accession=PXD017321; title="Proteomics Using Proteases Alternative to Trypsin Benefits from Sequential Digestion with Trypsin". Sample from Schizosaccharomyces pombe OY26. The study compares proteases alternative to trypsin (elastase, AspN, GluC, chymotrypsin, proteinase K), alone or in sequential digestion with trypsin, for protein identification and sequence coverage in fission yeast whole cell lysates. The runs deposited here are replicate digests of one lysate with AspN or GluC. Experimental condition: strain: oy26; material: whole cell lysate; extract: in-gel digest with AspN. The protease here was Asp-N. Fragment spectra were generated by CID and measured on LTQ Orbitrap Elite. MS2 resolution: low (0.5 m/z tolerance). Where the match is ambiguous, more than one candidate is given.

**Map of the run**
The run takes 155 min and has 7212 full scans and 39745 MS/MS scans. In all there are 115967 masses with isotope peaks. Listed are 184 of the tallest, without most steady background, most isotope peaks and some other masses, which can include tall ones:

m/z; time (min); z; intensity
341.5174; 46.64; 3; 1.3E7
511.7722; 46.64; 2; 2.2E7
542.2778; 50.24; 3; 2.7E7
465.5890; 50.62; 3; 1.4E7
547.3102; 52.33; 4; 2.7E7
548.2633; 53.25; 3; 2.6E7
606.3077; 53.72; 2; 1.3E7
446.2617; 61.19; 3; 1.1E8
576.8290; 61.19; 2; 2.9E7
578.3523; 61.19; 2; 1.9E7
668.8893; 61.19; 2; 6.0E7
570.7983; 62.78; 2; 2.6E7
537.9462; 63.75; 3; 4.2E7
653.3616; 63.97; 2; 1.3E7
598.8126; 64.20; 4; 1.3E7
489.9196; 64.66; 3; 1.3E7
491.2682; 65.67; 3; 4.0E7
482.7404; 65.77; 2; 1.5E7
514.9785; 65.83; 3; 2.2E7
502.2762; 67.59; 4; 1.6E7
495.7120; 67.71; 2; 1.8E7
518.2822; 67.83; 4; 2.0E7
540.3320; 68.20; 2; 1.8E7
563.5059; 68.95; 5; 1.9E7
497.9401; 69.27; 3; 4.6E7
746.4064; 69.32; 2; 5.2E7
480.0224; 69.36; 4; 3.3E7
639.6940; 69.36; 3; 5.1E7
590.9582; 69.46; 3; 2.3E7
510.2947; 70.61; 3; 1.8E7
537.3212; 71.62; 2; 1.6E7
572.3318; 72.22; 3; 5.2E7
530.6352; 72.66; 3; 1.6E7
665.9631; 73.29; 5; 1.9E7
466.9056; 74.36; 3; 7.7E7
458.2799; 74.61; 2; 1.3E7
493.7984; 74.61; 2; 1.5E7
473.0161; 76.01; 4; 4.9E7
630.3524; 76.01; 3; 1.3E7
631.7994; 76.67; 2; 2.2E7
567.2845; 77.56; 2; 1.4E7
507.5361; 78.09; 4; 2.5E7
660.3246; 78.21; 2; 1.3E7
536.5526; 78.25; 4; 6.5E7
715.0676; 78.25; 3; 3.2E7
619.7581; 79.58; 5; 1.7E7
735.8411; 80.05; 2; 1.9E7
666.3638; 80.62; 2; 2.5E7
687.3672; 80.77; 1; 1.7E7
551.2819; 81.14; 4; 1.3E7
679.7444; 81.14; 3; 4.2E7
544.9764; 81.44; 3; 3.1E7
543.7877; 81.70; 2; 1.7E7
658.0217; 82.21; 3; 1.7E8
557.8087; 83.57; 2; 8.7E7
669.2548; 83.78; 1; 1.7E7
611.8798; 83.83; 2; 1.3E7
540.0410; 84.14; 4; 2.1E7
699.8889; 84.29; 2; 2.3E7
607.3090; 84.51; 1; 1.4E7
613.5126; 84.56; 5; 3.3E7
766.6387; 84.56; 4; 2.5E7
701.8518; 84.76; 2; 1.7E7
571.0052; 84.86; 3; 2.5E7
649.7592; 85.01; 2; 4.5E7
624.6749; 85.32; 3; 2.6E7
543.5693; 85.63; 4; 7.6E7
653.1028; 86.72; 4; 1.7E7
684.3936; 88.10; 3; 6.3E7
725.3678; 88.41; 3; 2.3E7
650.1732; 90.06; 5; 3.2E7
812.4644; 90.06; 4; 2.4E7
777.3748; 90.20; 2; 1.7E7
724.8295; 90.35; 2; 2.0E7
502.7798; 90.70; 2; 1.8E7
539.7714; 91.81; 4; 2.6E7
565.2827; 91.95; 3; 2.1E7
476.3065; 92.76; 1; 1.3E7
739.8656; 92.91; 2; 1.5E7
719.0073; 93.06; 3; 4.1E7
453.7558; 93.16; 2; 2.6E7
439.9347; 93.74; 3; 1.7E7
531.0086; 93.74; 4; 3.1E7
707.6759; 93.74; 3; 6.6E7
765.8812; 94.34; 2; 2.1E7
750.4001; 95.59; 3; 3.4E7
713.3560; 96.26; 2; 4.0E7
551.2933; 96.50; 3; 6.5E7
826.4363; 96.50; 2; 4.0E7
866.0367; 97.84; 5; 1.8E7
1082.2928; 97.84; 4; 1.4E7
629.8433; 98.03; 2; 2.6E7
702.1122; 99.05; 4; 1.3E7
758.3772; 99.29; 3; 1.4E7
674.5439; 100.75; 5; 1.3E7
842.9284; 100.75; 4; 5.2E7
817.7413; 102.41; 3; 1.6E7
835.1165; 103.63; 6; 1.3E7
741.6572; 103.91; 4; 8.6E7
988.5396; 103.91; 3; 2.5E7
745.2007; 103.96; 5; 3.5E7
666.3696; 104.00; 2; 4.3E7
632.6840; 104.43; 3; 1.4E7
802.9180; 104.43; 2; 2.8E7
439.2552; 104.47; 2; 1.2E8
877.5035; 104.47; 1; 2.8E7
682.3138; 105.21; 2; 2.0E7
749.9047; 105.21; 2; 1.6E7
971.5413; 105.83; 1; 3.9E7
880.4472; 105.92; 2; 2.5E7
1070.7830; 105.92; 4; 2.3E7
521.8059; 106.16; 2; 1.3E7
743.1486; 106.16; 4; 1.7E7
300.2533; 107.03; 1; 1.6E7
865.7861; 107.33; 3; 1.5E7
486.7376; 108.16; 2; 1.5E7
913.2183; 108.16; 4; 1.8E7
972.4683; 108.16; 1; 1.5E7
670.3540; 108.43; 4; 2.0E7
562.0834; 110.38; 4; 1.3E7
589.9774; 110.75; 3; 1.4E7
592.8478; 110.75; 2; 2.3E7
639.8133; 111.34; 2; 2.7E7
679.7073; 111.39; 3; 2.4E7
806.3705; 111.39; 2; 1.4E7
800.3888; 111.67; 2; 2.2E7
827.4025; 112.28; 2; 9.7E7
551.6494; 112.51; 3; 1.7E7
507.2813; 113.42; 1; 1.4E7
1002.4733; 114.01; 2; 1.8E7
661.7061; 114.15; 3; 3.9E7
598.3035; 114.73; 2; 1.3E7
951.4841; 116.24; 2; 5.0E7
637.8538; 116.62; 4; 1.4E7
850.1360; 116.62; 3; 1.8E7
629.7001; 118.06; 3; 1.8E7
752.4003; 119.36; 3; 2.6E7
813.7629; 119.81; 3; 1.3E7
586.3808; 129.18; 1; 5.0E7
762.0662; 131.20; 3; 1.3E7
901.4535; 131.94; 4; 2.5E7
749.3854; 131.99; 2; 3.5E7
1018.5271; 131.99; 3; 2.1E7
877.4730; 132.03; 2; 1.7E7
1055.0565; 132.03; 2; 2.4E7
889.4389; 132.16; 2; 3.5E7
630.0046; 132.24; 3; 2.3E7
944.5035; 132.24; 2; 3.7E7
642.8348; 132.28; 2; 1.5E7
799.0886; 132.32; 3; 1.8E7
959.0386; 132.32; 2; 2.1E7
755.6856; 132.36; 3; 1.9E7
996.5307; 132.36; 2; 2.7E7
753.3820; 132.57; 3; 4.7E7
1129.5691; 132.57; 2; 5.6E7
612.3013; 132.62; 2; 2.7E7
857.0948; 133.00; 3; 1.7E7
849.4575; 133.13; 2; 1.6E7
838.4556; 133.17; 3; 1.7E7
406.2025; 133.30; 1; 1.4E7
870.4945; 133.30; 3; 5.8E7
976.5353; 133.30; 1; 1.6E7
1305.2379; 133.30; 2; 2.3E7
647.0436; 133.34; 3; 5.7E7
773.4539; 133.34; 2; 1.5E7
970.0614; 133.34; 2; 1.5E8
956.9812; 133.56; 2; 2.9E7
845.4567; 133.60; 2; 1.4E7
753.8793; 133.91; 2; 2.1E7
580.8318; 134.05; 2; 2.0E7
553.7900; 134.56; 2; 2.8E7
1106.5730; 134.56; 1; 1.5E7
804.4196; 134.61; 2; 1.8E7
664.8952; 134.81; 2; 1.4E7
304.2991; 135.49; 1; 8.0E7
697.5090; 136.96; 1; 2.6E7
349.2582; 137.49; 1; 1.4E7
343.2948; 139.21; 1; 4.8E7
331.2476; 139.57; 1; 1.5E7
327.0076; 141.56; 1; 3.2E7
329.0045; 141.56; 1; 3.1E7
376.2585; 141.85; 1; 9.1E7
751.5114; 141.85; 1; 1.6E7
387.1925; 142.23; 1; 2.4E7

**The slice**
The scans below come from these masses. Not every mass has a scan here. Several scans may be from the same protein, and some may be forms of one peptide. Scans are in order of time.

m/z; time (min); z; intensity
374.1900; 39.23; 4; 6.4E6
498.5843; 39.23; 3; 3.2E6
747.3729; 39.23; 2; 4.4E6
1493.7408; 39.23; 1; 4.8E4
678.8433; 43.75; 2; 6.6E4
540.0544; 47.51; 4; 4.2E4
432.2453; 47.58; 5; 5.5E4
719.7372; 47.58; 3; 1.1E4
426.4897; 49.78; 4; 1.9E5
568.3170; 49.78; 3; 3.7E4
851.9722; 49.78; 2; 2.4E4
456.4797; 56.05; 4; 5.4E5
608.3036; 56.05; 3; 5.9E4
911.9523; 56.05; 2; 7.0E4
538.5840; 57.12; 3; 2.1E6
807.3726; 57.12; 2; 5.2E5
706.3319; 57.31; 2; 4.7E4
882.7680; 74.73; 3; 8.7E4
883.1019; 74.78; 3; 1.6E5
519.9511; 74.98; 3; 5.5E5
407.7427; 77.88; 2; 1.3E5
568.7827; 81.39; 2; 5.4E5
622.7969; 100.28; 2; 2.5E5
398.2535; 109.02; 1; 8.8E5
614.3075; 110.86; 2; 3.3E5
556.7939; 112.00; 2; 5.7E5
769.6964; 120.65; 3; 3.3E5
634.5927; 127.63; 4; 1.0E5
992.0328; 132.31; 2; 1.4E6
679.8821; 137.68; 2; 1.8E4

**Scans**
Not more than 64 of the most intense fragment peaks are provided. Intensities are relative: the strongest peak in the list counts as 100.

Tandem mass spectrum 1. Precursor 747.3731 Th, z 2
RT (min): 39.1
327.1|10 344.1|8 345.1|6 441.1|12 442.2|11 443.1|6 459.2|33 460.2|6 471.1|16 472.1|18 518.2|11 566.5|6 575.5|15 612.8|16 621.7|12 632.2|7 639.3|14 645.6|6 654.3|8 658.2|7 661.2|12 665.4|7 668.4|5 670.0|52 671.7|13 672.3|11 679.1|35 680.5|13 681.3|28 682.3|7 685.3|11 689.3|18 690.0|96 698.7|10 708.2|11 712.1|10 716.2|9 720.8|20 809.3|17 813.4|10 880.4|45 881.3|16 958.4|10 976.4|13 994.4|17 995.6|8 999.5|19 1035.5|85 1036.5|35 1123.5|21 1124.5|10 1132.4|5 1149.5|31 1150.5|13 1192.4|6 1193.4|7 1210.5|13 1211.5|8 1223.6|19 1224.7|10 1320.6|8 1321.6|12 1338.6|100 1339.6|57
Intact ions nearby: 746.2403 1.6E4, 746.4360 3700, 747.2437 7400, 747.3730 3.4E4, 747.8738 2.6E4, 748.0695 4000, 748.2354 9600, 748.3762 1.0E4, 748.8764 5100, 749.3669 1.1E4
Best candidate: DTKNPEKYFSKH (prob. 0.99)
Fragment assignments:
518.2,y4
681.3,y5
809.3,y6
1035.5,y8
1149.5,y9
575.5,y9++
639.3,y10++
690.0,y11++
345.1,b3
459.2,b4
685.3,b6
813.4,b7
976.4,b8
1123.5,b9
1210.5,b10
1338.6,b11
670.0,b11++
1132.4,y9-NH3
327.1,b3-H2O
441.1,b4-H2O
668.4,b6-NH3
958.4,b8-H2O
1192.4,b10-H2O
1193.4,b10-NH3
1320.6,b11-H2O
1321.6,b11-NH3
460.2,b4 isotope
682.3,y5 isotope
1036.5,y8 isotope
1124.5,b9 isotope
1150.5,y9 isotope
1211.5,b10 isotope
1339.6,b11 isotope

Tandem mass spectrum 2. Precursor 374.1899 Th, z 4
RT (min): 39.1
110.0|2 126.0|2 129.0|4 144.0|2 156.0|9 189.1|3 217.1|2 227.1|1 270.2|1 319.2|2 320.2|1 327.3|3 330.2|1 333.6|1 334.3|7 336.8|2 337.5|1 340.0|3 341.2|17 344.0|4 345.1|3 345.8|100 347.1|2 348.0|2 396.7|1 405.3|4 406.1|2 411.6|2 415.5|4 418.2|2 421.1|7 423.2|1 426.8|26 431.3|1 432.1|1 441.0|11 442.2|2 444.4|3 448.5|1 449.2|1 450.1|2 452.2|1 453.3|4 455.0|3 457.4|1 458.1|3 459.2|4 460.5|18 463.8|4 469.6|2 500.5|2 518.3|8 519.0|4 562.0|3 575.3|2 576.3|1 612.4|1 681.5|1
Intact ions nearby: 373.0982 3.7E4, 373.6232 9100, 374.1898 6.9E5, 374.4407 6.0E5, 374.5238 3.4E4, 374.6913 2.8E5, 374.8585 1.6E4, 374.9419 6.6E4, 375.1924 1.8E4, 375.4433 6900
Best candidate: DTKNPEKYFSKH (prob. 0.99)
Fragment assignments:
156.0,y1
341.2,y5++
405.3,y6++
345.8,y8+++
426.8,y10+++
460.5,y11+++
459.2,b4
189.1,a2
441.0,b4-H2O or b11-H2O+++
518.3,y4 or y8++

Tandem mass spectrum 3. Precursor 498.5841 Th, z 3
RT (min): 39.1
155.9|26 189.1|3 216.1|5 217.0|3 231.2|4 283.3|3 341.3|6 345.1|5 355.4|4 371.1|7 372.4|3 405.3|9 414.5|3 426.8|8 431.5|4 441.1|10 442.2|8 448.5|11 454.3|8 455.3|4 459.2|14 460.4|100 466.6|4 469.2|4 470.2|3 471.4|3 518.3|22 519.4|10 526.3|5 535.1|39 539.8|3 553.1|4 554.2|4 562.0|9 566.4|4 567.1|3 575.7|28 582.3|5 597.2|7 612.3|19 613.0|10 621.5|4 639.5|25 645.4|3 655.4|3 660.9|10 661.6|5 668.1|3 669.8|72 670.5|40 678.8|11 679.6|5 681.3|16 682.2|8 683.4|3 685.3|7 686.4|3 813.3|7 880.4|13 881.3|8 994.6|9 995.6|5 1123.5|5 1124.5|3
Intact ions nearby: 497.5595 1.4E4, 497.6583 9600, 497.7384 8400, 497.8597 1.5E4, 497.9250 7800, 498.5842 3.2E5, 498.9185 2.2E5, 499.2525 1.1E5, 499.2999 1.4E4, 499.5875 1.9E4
The same neutral mass as scan 2, in a different charge state and at about the same time. The peaks in common include scan 2's b4, y1, y5++, y6++, y10+++ and y11+++.
Best candidate: DTKNPEKYFSKH (prob. 0.99)
Fragment assignments:
155.9,y1
371.1,y3
681.3,y5
341.3,y5++
405.3,y6++
575.7,y9++
639.5,y10++
426.8,y10+++
460.4,y11+++
345.1,b3
459.2,b4
685.3,b6
813.3,b7
1123.5,b9
669.8,b11++
660.9,b11-H2O++
189.1,a2
441.1,b4-H2O or b11-H2O+++
518.3,y4 or y8++
682.2,y5 isotope
686.4,b6 isotope
1124.5,b9 isotope

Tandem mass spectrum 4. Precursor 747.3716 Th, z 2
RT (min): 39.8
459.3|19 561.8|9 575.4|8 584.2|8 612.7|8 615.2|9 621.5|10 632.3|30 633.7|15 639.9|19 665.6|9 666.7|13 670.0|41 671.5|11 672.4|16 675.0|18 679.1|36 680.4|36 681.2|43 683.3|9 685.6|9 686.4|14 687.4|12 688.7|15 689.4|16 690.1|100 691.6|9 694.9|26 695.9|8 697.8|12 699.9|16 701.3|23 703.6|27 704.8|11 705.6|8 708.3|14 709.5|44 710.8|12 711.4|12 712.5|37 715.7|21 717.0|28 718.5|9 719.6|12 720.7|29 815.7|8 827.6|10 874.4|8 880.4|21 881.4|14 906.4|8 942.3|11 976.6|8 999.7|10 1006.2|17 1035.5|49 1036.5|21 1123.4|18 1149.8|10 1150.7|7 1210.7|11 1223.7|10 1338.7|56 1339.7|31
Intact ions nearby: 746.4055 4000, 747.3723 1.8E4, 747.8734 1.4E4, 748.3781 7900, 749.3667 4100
The same neutral mass as scan 3, in a different charge state. Recurring here: scan 3's b4, b9, b11++, y5 and y9++.
Best candidate: DTKNPEKYFSKH (prob. 0.99)
Fragment assignments:
681.2,y5
1035.5,y8
575.4,y9++
690.1,y11++
459.3,b4
976.6,b8
1123.4,b9
1210.7,b10
1338.7,b11
670.0,b11++
1036.5,y8 isotope
1339.7,b11 isotope

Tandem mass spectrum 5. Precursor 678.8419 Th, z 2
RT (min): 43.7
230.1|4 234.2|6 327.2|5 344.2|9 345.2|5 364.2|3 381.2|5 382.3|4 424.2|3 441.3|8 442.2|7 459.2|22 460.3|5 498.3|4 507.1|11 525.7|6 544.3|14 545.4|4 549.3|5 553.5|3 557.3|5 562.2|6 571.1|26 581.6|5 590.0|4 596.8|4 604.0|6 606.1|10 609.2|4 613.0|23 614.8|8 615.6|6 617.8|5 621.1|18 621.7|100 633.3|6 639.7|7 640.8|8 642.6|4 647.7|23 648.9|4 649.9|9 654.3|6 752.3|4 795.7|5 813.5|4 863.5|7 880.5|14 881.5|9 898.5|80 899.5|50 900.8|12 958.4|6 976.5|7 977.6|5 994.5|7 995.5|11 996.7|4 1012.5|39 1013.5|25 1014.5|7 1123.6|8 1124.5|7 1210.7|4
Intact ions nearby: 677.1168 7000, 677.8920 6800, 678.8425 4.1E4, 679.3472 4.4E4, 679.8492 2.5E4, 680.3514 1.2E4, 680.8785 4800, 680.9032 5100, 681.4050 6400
Compared with scan 4, the neutral mass is about 137.06 Da lighter. The peaks in common include scan 4's b4, b8, b9 and b10. Shifted by that mass, divided by the ion's charge: that scan's y5 to 544.3 (y4 here), y8 to 898.5 (y7 here), y9++ to 507.1 (y8++ here), y11++ to 621.7 (y10++ here).
Best candidate: DTKNPEKYFSK (prob. 0.99)
Fragment assignments:
234.2,y2
381.2,y3
544.3,y4
898.5,y7
1012.5,y8
507.1,y8++
571.1,y9++
621.7,y10++
345.2,b3
459.2,b4
813.5,b7
976.5,b8
1123.6,b9
1210.7,b10
606.1,b10++
364.2,y3-NH3
880.5,y7-H2O
994.5,y8-H2O
995.5,y8-NH3
327.2,b3-H2O
441.3,b4-H2O
958.4,b8-H2O
460.3,b4 isotope
545.4,y4 isotope
881.5,y7-H2O isotope
899.5,y7 isotope
977.6,b8 isotope
996.7,y8-NH3 isotope
1013.5,y8 isotope
1124.5,b9 isotope

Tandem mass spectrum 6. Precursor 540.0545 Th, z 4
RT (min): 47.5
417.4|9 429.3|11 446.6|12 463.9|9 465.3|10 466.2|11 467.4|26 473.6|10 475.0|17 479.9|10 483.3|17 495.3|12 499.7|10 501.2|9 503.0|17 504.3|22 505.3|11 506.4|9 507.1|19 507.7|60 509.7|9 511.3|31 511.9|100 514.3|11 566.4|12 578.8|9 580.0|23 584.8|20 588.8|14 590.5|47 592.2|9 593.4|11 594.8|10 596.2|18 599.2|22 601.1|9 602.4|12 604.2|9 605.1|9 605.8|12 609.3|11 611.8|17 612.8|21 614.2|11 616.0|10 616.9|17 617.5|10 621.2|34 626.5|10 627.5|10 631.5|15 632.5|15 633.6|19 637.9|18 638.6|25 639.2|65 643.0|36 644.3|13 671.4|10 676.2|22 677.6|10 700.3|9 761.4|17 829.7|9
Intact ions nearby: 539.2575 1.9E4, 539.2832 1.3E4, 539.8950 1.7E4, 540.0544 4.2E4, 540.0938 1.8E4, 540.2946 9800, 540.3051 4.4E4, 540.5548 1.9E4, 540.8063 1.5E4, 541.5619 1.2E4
Best candidate: DKKQHGIKFLRLC[Carbamidomethyl]GETVK (prob. 0.99)
Fragment assignments:
611.8,y10++
507.7,y13+++
829.7,y14++

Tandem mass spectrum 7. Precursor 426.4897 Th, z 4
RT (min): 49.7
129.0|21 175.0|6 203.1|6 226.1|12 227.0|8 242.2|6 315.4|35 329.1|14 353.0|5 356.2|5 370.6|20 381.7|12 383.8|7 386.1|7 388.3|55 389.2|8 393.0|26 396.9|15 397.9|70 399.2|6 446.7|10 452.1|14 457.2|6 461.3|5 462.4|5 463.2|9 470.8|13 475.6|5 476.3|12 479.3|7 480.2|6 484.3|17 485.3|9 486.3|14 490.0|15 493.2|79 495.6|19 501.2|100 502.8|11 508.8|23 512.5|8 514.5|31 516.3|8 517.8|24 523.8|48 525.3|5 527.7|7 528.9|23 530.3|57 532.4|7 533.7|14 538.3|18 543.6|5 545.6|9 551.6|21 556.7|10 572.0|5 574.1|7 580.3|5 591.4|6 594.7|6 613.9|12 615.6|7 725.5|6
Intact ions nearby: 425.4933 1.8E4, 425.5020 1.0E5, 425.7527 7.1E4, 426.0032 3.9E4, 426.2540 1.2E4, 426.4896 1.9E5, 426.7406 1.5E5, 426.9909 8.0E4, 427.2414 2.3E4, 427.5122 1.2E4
Best candidate: DSFKIKPEEIKPKSG (prob. 0.99)
Fragment assignments:
388.3,y4
516.3,y5
315.4,y6++
493.2,y9++
329.1,y9+++
556.7,y10++
452.1,y12+++
501.2,y13+++
530.3,y14+++
203.1,b2
591.4,b5
538.3,b9++
396.9,b10+++
514.5,b13+++
461.3,b4-NH3
528.9,b9-H2O++
175.0,a2
389.2,y4 isotope

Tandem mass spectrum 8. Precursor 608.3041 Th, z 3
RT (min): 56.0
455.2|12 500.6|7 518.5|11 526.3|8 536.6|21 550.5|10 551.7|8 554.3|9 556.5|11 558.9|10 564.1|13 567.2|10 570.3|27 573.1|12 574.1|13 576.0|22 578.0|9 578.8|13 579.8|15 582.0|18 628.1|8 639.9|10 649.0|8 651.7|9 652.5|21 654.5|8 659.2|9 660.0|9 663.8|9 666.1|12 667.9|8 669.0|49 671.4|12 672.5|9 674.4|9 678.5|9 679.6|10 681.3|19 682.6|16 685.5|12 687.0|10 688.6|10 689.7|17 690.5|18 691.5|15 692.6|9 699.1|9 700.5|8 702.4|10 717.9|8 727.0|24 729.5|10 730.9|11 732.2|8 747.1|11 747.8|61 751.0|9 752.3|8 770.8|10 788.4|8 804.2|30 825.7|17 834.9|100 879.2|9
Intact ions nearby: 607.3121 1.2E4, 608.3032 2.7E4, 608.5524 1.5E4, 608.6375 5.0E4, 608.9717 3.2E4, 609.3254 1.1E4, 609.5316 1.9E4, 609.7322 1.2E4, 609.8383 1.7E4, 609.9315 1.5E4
Compared with scan 1, the neutral mass is about 329.16 Da heavier. Shared peaks include scan 1's y5. Moved by the same mass, divided by the ion's charge: that scan's b3 to 674.4 (b6 here), b4 to 788.4 (b7 here), b11++ to 834.9 (b14++ here), y10++ to 804.2 (y13++ here).
Best candidate: DTIDTKNPEKYFSKH (prob. 0.99)
Fragment assignments:
681.3,y5
747.8,y12++
804.2,y13++
674.4,b6
788.4,b7
727.0,b12++
834.9,b14++
717.9,b12-H2O++
518.5,y8++ or y4

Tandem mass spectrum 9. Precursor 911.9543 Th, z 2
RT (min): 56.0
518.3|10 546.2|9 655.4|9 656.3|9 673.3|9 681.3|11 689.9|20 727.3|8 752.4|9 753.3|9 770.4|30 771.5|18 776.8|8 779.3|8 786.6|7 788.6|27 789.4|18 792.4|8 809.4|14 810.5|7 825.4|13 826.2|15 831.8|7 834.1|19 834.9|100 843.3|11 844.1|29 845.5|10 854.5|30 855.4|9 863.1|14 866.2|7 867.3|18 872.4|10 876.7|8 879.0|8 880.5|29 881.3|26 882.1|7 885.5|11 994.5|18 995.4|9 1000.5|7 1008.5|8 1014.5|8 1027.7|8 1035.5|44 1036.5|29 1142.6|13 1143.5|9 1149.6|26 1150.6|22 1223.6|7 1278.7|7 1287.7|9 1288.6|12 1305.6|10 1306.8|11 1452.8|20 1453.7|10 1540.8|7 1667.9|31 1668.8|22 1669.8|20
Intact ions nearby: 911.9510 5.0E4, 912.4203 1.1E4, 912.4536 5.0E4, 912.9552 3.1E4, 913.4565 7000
Relative to scan 1, this peptide measures about 329.16 Da heavier. Recurring here: that scan's y5, y6, y8, y9 and y11++. Moved by the same mass: scan 1's b6 to 1014.5 (b9 here), b7 to 1142.6 (b10 here), b8 to 1305.6 (b11 here), b9 to 1452.8 (b12 here), b11 to 1667.9 (b14 here).
Best candidate: DTIDTKNPEKYFSKH (prob. 0.99)
Fragment assignments:
681.3,y5
809.4,y6
1035.5,y8
1149.6,y9
689.9,y11++
854.5,y14++
546.2,b5
885.5,b8
1014.5,b9
1142.6,b10
1305.6,b11
1452.8,b12
1667.9,b14
792.4,y6-NH3
770.4,b7-H2O
1287.7,b11-H2O
1288.6,b11-NH3
518.3,y4 or a5
771.5,b7-H2O isotope
810.5,y6 isotope
1036.5,y8 isotope
1143.5,b10 isotope
1150.6,y9 isotope
1453.7,b12 isotope
1668.8,b14 isotope

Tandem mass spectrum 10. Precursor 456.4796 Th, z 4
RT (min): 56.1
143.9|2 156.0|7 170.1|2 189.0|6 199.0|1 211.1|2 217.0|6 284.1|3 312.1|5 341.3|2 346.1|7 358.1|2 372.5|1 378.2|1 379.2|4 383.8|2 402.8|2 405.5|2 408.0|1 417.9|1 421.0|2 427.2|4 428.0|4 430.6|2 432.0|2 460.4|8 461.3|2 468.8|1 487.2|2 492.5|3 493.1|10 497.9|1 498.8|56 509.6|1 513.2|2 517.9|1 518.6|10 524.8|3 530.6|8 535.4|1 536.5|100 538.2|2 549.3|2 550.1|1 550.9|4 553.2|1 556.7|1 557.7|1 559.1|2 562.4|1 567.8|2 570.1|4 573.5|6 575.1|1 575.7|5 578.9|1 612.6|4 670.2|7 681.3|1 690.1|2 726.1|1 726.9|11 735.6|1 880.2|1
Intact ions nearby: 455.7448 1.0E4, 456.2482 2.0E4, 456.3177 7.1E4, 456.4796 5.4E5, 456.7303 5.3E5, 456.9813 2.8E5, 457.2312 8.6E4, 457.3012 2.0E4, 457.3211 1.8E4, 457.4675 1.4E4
Compared with scan 2, the neutral mass is about 329.16 Da heavier. The peaks in common include scan 2's y1 and y11+++. Shifted by that mass, divided by the ion's charge: that scan's y10+++ to 536.5 (y13+++ here).
Best candidate: DTIDTKNPEKYFSKH (prob. 0.99)
Fragment assignments:
156.0,y1
284.1,y2
518.6,y8++
460.4,y11+++
536.5,y13+++
217.0,b2
726.9,b12++
312.1,b3-H2O
427.2,b4-H2O
189.0,a2
498.8,y12+++ or b9-H2O++
530.6,y13-H2O+++ or y13-NH3+++

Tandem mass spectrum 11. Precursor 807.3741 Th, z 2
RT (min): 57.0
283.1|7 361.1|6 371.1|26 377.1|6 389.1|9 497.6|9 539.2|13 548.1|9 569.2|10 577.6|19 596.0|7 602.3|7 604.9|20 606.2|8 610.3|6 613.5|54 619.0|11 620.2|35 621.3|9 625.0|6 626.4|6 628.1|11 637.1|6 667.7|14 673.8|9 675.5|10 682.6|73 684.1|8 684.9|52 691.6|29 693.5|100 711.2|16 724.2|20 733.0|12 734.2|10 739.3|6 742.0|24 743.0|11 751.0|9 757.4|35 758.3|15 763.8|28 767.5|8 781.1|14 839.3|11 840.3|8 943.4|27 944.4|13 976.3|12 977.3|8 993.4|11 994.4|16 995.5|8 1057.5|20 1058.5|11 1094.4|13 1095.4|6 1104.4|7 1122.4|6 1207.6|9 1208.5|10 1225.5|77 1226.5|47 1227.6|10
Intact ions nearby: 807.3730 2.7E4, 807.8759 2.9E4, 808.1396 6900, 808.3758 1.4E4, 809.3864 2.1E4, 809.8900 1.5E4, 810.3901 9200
Best candidate: EVC[Carbamidomethyl]PANWHKGSDTI (prob. 0.99)
Fragment assignments:
620.2,y6
757.4,y7
943.4,y8
1057.5,y9
1225.5,y11
613.5,y11++
693.5,y12++
389.1,b3
994.4,b8
1122.4,b9
742.0,b13++
602.3,y6-H2O
739.3,y7-H2O
1207.6,y11-H2O
1208.5,y11-NH3
371.1,b3-H2O
539.2,b5-H2O
839.3,b7-H2O
976.3,b8-H2O
1104.4,b9-H2O
361.1,a3
621.3,y6 isotope
758.3,y7 isotope
944.4,y8 isotope
977.3,b8-H2O isotope
995.5,b8 isotope
1058.5,y9 isotope
1226.5,y11 isotope

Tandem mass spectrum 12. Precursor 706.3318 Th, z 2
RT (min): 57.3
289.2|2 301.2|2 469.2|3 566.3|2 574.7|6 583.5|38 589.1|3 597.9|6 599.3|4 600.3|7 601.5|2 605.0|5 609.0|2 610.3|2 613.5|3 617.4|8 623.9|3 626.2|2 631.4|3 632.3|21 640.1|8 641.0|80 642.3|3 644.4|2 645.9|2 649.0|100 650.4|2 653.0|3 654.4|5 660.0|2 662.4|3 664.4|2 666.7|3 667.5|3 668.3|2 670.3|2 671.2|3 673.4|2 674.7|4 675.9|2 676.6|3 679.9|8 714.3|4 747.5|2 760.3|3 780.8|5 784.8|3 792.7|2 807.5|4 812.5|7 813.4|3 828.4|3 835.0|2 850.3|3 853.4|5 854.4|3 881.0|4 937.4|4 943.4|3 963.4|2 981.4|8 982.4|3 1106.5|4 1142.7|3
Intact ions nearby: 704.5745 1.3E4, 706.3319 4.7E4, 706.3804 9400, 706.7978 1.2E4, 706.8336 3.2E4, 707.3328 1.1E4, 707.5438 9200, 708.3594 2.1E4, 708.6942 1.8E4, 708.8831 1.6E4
Best candidate: DANIQRNMYRM (prob. 0.99)
Fragment assignments:
469.2,y3
600.3,y4
714.3,y5
649.0,y10++
301.2,b3
812.5,b7
943.4,b8
1106.5,b9
632.3,b10++
289.2,y2-NH3
853.4,y6-NH3
981.4,y7-NH3
640.1,y10-H2O++ or y10-NH3++
813.4,b7 isotope
854.4,y6-NH3 isotope
982.4,y7-NH3 isotope

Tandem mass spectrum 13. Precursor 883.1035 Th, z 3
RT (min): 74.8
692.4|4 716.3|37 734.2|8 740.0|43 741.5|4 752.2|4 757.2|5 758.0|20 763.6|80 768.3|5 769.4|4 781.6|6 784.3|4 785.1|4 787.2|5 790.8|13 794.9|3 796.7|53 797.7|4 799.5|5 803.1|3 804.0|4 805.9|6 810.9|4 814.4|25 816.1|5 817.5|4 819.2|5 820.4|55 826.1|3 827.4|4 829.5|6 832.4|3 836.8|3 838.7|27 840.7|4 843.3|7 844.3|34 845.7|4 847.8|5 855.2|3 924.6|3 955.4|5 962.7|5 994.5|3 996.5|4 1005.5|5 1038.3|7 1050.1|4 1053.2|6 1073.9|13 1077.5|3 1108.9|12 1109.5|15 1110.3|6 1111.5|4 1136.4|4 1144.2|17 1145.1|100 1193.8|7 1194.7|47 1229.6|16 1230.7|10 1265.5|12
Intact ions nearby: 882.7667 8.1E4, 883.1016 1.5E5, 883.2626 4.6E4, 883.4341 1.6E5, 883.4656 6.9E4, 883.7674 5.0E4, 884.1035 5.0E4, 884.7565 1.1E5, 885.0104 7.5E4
Best candidate: DKASQGTFSGANSGLNPGRDNAAAVAAV at M+1 (prob. 0.40) / DKASQGTFSGANSGLN[Deamidated]PGRDNAAAVAAV (prob. 0.10) / DKASQGTFSGANSGLNPGRDN[Deamidated]AAAVAAV (prob. 0.10) / DKASQGTFSGAN[Deamidated]SGLNPGRDNAAAVAAV (prob. 0.10) / none of these (prob. 0.30)
A deamidated peptide is hard to tell from a heavier isotope of the unmodified one.
Fragment assignments (best match):
1073.9,b22++
716.3,b22+++
1108.9,b23++
740.0,b23+++
763.6,b24+++
796.7,b25+++
1229.6,b26++
820.4,b26+++
1265.5,b27++

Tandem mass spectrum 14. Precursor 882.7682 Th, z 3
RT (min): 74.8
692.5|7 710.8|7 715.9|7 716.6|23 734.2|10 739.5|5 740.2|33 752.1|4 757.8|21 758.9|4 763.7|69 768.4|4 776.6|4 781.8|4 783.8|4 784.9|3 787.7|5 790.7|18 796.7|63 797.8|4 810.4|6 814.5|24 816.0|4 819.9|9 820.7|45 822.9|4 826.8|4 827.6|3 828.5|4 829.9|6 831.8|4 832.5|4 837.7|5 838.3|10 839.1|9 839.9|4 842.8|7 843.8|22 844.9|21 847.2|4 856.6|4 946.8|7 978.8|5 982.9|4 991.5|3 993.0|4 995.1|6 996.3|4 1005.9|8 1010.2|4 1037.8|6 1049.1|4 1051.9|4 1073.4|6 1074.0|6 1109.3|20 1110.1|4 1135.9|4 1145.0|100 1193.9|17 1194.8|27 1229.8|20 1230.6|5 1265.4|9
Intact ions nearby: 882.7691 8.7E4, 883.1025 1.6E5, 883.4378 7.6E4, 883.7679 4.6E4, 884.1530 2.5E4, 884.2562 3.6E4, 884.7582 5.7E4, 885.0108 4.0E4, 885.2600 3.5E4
Best candidate: DKASQGTFSGANSGLNPGRDNAAAVAAV (prob. 0.90)
Fragment assignments:
1109.3,b23++
1145.0,b24++
763.7,b24+++
796.7,b25+++
1229.8,b26++
1265.4,b27++
843.8,b27+++

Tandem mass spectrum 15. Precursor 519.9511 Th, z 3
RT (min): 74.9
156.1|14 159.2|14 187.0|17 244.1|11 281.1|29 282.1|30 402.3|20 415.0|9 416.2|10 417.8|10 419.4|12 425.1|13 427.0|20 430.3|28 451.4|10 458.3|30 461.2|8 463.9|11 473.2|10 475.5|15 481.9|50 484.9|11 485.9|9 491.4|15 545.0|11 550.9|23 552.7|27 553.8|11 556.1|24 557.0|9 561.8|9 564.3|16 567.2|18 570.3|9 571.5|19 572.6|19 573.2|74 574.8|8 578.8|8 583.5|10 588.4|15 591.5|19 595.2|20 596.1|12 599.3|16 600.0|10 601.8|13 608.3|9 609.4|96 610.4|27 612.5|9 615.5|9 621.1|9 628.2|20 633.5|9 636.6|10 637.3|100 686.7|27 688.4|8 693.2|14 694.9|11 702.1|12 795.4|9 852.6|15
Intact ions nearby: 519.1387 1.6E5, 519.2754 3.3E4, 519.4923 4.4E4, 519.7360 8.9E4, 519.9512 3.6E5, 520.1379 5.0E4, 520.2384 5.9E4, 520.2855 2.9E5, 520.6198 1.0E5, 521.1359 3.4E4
Best candidate: DAVKEAARILYATH (prob. 0.90)
Fragment assignments:
156.1,y1
491.4,y4
573.2,y10++
637.3,y11++
686.7,y12++
458.3,y12+++
481.9,y13+++
187.0,b2
702.1,b13++
473.2,y4-H2O or y8++

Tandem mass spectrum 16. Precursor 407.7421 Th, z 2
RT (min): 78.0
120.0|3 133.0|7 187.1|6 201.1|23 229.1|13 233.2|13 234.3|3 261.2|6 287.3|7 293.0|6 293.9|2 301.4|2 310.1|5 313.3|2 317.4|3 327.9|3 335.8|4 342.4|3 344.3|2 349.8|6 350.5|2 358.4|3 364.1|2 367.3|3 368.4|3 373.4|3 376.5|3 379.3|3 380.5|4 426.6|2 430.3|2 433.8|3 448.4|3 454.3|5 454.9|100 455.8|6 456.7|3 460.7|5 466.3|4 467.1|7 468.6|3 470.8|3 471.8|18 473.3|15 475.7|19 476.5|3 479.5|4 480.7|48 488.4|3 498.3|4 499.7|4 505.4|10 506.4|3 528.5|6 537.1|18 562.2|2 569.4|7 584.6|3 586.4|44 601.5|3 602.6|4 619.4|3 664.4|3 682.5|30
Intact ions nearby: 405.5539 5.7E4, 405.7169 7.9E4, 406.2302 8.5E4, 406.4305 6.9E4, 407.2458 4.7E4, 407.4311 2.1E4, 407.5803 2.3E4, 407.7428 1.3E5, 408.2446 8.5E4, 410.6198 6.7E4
Best candidate: DLLRALN (prob. 0.90) / DILRALN (prob. 0.05)
The I/L forms fit the peaks equally well.
Fragment assignments (best match):
133.0,y1
473.3,y4
586.4,y5
229.1,b2
498.3,b4
682.5,b6
201.1,a2

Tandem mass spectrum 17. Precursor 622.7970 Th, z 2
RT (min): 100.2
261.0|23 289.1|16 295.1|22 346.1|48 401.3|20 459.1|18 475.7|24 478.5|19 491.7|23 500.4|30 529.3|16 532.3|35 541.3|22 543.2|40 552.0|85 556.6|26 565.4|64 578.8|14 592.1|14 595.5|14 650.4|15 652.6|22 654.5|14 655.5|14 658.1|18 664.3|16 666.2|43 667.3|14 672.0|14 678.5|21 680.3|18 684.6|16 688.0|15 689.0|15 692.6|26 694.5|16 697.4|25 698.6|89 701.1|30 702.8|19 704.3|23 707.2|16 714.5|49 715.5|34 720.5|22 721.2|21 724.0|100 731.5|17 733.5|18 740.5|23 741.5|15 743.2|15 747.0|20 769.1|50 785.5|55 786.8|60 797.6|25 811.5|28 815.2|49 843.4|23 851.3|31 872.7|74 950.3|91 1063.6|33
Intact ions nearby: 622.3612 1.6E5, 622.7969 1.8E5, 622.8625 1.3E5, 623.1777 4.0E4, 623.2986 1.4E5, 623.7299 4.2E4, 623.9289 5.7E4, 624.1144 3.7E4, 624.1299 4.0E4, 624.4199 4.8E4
Best candidate: DEMKEAFVLY (prob. 0.99)
Fragment assignments:
295.1,y2
541.3,y4
565.4,y9++
704.3,b6
851.3,b7
950.3,b8
1063.6,b9
532.3,b9++

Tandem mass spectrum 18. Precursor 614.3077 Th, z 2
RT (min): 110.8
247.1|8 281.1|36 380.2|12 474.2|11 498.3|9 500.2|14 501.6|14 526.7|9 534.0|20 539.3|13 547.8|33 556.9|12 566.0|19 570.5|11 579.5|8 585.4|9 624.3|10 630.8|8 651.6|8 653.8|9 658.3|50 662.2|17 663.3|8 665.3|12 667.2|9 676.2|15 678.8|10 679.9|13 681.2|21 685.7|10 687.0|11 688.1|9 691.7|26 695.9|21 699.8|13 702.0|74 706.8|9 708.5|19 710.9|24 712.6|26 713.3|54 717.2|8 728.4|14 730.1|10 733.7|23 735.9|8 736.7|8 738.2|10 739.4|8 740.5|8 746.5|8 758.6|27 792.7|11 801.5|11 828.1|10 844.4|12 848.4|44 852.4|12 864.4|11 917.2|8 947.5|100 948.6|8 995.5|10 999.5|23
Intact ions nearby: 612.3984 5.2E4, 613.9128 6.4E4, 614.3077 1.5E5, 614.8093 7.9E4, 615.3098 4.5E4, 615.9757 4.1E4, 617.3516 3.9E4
Best candidate: DIFNKMVVFD (prob. 0.99)
Fragment assignments:
281.1,y2
380.2,y3
738.2,y6
852.4,y7
999.5,y8
500.2,y8++
556.9,y9++
848.4,b7
947.5,b8
547.8,b9++ or y9-H2O++
948.6,b8 isotope

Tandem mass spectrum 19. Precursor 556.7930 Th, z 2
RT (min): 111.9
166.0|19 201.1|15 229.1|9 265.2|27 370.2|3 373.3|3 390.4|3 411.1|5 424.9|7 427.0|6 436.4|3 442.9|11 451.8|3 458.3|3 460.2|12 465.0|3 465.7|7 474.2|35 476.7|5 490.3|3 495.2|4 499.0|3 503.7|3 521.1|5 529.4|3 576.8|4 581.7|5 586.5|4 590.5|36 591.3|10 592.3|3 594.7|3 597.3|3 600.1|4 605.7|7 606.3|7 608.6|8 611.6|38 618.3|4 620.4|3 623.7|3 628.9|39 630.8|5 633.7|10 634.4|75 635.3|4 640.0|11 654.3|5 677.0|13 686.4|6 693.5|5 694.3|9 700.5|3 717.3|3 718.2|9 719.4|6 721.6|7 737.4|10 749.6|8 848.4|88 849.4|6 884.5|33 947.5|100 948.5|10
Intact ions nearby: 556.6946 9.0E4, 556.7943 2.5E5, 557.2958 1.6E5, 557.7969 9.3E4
Compared with scan 18, this peptide measures about 115.03 Da lighter. Shared peaks include that scan's b7 and b8. Moved by the same mass, divided by the ion's charge: that scan's y2 to 166.0 (y1 here), y3 to 265.2 (y2 here), y7 to 737.4 (y6 here), y8 to 884.5 (y7 here), y8++ to 442.9 (y7++ here).
Best candidate: DIFNKMVVF (prob. 0.99)
Fragment assignments:
166.0,y1
265.2,y2
495.2,y4
737.4,y6
884.5,y7
442.9,y7++
229.1,b2
490.3,b4
618.3,b5
848.4,b7
947.5,b8
474.2,b8++
606.3,y5-NH3
201.1,a2
849.4,b7 isotope
948.5,b8 isotope

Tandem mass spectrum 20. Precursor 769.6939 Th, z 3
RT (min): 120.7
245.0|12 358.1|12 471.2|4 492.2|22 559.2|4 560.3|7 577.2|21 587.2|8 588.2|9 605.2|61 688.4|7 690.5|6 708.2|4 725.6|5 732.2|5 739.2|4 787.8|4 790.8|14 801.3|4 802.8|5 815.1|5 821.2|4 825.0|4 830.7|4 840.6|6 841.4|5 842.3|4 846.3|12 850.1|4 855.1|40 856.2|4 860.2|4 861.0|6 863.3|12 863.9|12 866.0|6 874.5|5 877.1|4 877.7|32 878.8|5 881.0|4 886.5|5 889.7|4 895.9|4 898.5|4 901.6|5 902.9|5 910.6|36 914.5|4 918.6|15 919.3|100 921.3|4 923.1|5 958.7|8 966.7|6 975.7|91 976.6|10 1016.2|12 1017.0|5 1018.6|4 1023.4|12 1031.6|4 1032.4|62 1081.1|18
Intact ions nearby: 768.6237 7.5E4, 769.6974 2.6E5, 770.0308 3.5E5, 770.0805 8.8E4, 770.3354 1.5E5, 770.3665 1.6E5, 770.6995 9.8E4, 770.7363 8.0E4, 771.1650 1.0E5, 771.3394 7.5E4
Best candidate: DELLQEAEAYARRIADGEEE (prob. 0.90)
Fragment assignments:
690.5,y12++
790.8,y14++
855.1,y15++
919.3,y16++
975.7,y17++
1032.4,y18++
245.0,b2
358.1,b3
471.2,b4
923.1,b16++
1016.2,b18++
560.3,y5-H2O
846.3,y15-H2O++ or y15-NH3++
1023.4,y18-H2O++ or y18-NH3++

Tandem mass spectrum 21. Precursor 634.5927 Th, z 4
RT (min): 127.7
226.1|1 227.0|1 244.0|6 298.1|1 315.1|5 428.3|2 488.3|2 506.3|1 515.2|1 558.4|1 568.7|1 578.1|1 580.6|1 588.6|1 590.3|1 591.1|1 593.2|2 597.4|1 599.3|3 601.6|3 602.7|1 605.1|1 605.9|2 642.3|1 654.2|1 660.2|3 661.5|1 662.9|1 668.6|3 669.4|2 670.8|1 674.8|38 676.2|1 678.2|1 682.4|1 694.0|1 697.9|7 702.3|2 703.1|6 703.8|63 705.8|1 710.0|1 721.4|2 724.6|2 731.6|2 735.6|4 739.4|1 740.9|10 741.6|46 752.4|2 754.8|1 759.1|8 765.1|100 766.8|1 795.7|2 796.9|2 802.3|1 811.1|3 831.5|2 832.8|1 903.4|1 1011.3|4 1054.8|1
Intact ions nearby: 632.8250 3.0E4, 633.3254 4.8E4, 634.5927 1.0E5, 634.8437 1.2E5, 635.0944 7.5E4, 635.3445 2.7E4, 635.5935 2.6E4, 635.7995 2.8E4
Best candidate: DQALSPEMNTVKKYVETISRLL (prob. 0.99)
Fragment assignments:
488.3,y4
702.3,y6
599.3,y15+++
1011.3,y17++
703.8,y18+++
765.1,y20+++
244.0,b2
315.1,b3
428.3,b4
740.9,y19+++ or b7
759.1,y20-H2O+++ or y20-NH3+++

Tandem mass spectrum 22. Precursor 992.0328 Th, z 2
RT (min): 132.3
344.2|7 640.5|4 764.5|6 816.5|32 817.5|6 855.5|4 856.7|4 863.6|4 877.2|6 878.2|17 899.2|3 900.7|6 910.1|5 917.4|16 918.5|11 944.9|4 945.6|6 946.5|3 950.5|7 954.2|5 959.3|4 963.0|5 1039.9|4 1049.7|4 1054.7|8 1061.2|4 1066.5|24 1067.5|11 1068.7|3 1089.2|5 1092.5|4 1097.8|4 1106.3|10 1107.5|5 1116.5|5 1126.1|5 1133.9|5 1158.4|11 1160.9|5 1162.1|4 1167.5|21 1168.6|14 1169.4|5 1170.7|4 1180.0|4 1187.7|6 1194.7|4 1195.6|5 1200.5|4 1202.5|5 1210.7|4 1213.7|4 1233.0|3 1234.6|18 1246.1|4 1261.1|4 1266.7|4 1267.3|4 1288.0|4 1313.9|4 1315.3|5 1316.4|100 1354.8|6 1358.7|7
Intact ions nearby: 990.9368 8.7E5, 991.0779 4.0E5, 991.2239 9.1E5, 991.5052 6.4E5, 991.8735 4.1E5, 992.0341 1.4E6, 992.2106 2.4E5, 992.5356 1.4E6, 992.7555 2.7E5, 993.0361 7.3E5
Best candidate: DAFQKLITPNLLTSQFF (prob. 0.90)
Fragment assignments:
855.5,y7
1066.5,y9
1167.5,y10
816.5,b7
917.4,b8
1354.8,b12
1213.7,a11
817.5,b7 isotope
918.5,b8 isotope
1067.5,y9 isotope
1168.6,y10 isotope

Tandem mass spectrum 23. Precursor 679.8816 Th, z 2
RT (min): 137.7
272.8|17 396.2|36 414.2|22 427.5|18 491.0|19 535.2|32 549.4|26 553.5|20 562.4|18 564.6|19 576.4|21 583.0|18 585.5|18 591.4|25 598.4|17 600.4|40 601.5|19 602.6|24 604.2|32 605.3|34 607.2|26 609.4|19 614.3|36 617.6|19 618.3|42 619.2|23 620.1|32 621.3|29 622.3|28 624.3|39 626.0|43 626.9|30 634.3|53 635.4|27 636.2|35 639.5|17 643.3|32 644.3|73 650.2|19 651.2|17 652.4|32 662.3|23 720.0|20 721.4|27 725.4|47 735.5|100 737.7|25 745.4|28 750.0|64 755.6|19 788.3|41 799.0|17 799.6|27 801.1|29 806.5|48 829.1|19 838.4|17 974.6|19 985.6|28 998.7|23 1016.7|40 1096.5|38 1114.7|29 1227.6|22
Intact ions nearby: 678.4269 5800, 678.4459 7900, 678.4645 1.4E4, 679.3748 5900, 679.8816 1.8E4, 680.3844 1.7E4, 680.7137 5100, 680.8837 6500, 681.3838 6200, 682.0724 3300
Best candidate: DLNPIATLFELL (prob. 0.99)
Fragment assignments:
634.3,y5
735.5,y6
806.5,y7
1016.7,y9
624.3,b6
725.4,b7
838.4,b8
985.6,b9
1114.7,b10
1227.6,b11
635.4,y5 isotope

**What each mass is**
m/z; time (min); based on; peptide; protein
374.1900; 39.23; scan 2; DTKNPEKYFSKH; tpx1
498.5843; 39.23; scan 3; DTKNPEKYFSKH; tpx1
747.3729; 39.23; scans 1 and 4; DTKNPEKYFSKH; tpx1
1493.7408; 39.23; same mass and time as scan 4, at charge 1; DTKNPEKYFSKH; tpx1
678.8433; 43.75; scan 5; DTKNPEKYFSK; tpx1
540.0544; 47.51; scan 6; DKKQHGIKFLRLC[Carbamidomethyl]GETVK; SPBC215.10
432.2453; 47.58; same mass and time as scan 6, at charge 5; DKKQHGIKFLRLC[Carbamidomethyl]GETVK; SPBC215.10
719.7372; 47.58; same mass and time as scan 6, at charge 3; DKKQHGIKFLRLC[Carbamidomethyl]GETVK; SPBC215.10
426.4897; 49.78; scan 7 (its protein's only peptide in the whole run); DSFKIKPEEIKPKSG; sgt2 (rests on one peptide)
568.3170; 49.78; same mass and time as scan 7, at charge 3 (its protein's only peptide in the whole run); DSFKIKPEEIKPKSG; sgt2 (rests on one peptide)
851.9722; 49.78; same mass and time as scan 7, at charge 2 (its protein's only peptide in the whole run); DSFKIKPEEIKPKSG; sgt2 (rests on one peptide)
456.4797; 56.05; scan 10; DTIDTKNPEKYFSKH; tpx1
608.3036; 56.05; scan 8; DTIDTKNPEKYFSKH; tpx1
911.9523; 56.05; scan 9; DTIDTKNPEKYFSKH; tpx1
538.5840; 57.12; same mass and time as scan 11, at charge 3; EVC[Carbamidomethyl]PANWHKGSDTI; tpx1
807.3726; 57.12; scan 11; EVC[Carbamidomethyl]PANWHKGSDTI; tpx1
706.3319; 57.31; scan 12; DANIQRNMYRM; mkt1
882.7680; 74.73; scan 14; DKASQGTFSGANSGLNPGRDNAAAVAAV; mkt1
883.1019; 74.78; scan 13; DKASQGTFSGANSGLNPGRDNAAAVAAV at M+1 (only a guess); mkt1, if the peptide is right
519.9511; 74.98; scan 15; DAVKEAARILYATH; pre10
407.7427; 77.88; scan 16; DLLRALN; mkt1 (or a close relative)
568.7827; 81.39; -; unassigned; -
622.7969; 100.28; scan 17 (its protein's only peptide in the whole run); DEMKEAFVLY; cam2 (rests on one peptide)
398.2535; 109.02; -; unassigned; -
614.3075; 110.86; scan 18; DIFNKMVVFD; SPBC215.10
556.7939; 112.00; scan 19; DIFNKMVVF; SPBC215.10
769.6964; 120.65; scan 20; DELLQEAEAYARRIADGEEE; pre10
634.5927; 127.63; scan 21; DQALSPEMNTVKKYVETISRLL; nup186
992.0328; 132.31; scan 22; DAFQKLITPNLLTSQFF; nup186
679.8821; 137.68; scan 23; DLNPIATLFELL; nup186

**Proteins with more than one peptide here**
- Scans 1, 2, 3, 4, 5, 8, 9, 10 and 11: 4 peptides of Peroxiredoxin tpx1 (tpx1, O74887). These scans cover residues 167-192 of its 192 residues.
- Scans 6, 18 and 19: 3 peptides of Uncharacterized hydrolase C215.10 (SPBC215.10, O94314). These scans cover residues 140-157 and 172-181 of its 302 residues.
- Scans 12, 14 and 16: 3 peptides of Post-transcriptional regulator mkt1 (mkt1, Q9UTN2). These scans cover residues 118-128, 402-429 and 516-522 of its 802 residues. 1 of the peptides could also come from a close relative. Scan 13 may belong here too.
- Scans 15 and 20: 2 peptides of Probable proteasome subunit alpha type-7 (pre10, O59770). These scans cover residues 187-200 and 228-247 of its 253 residues.
- Scans 21, 22 and 23: 3 peptides of Nucleoporin nup186 (nup186, P78847). These scans cover residues 613-624, 1432-1448 and 1621-1642 of its 1647 residues.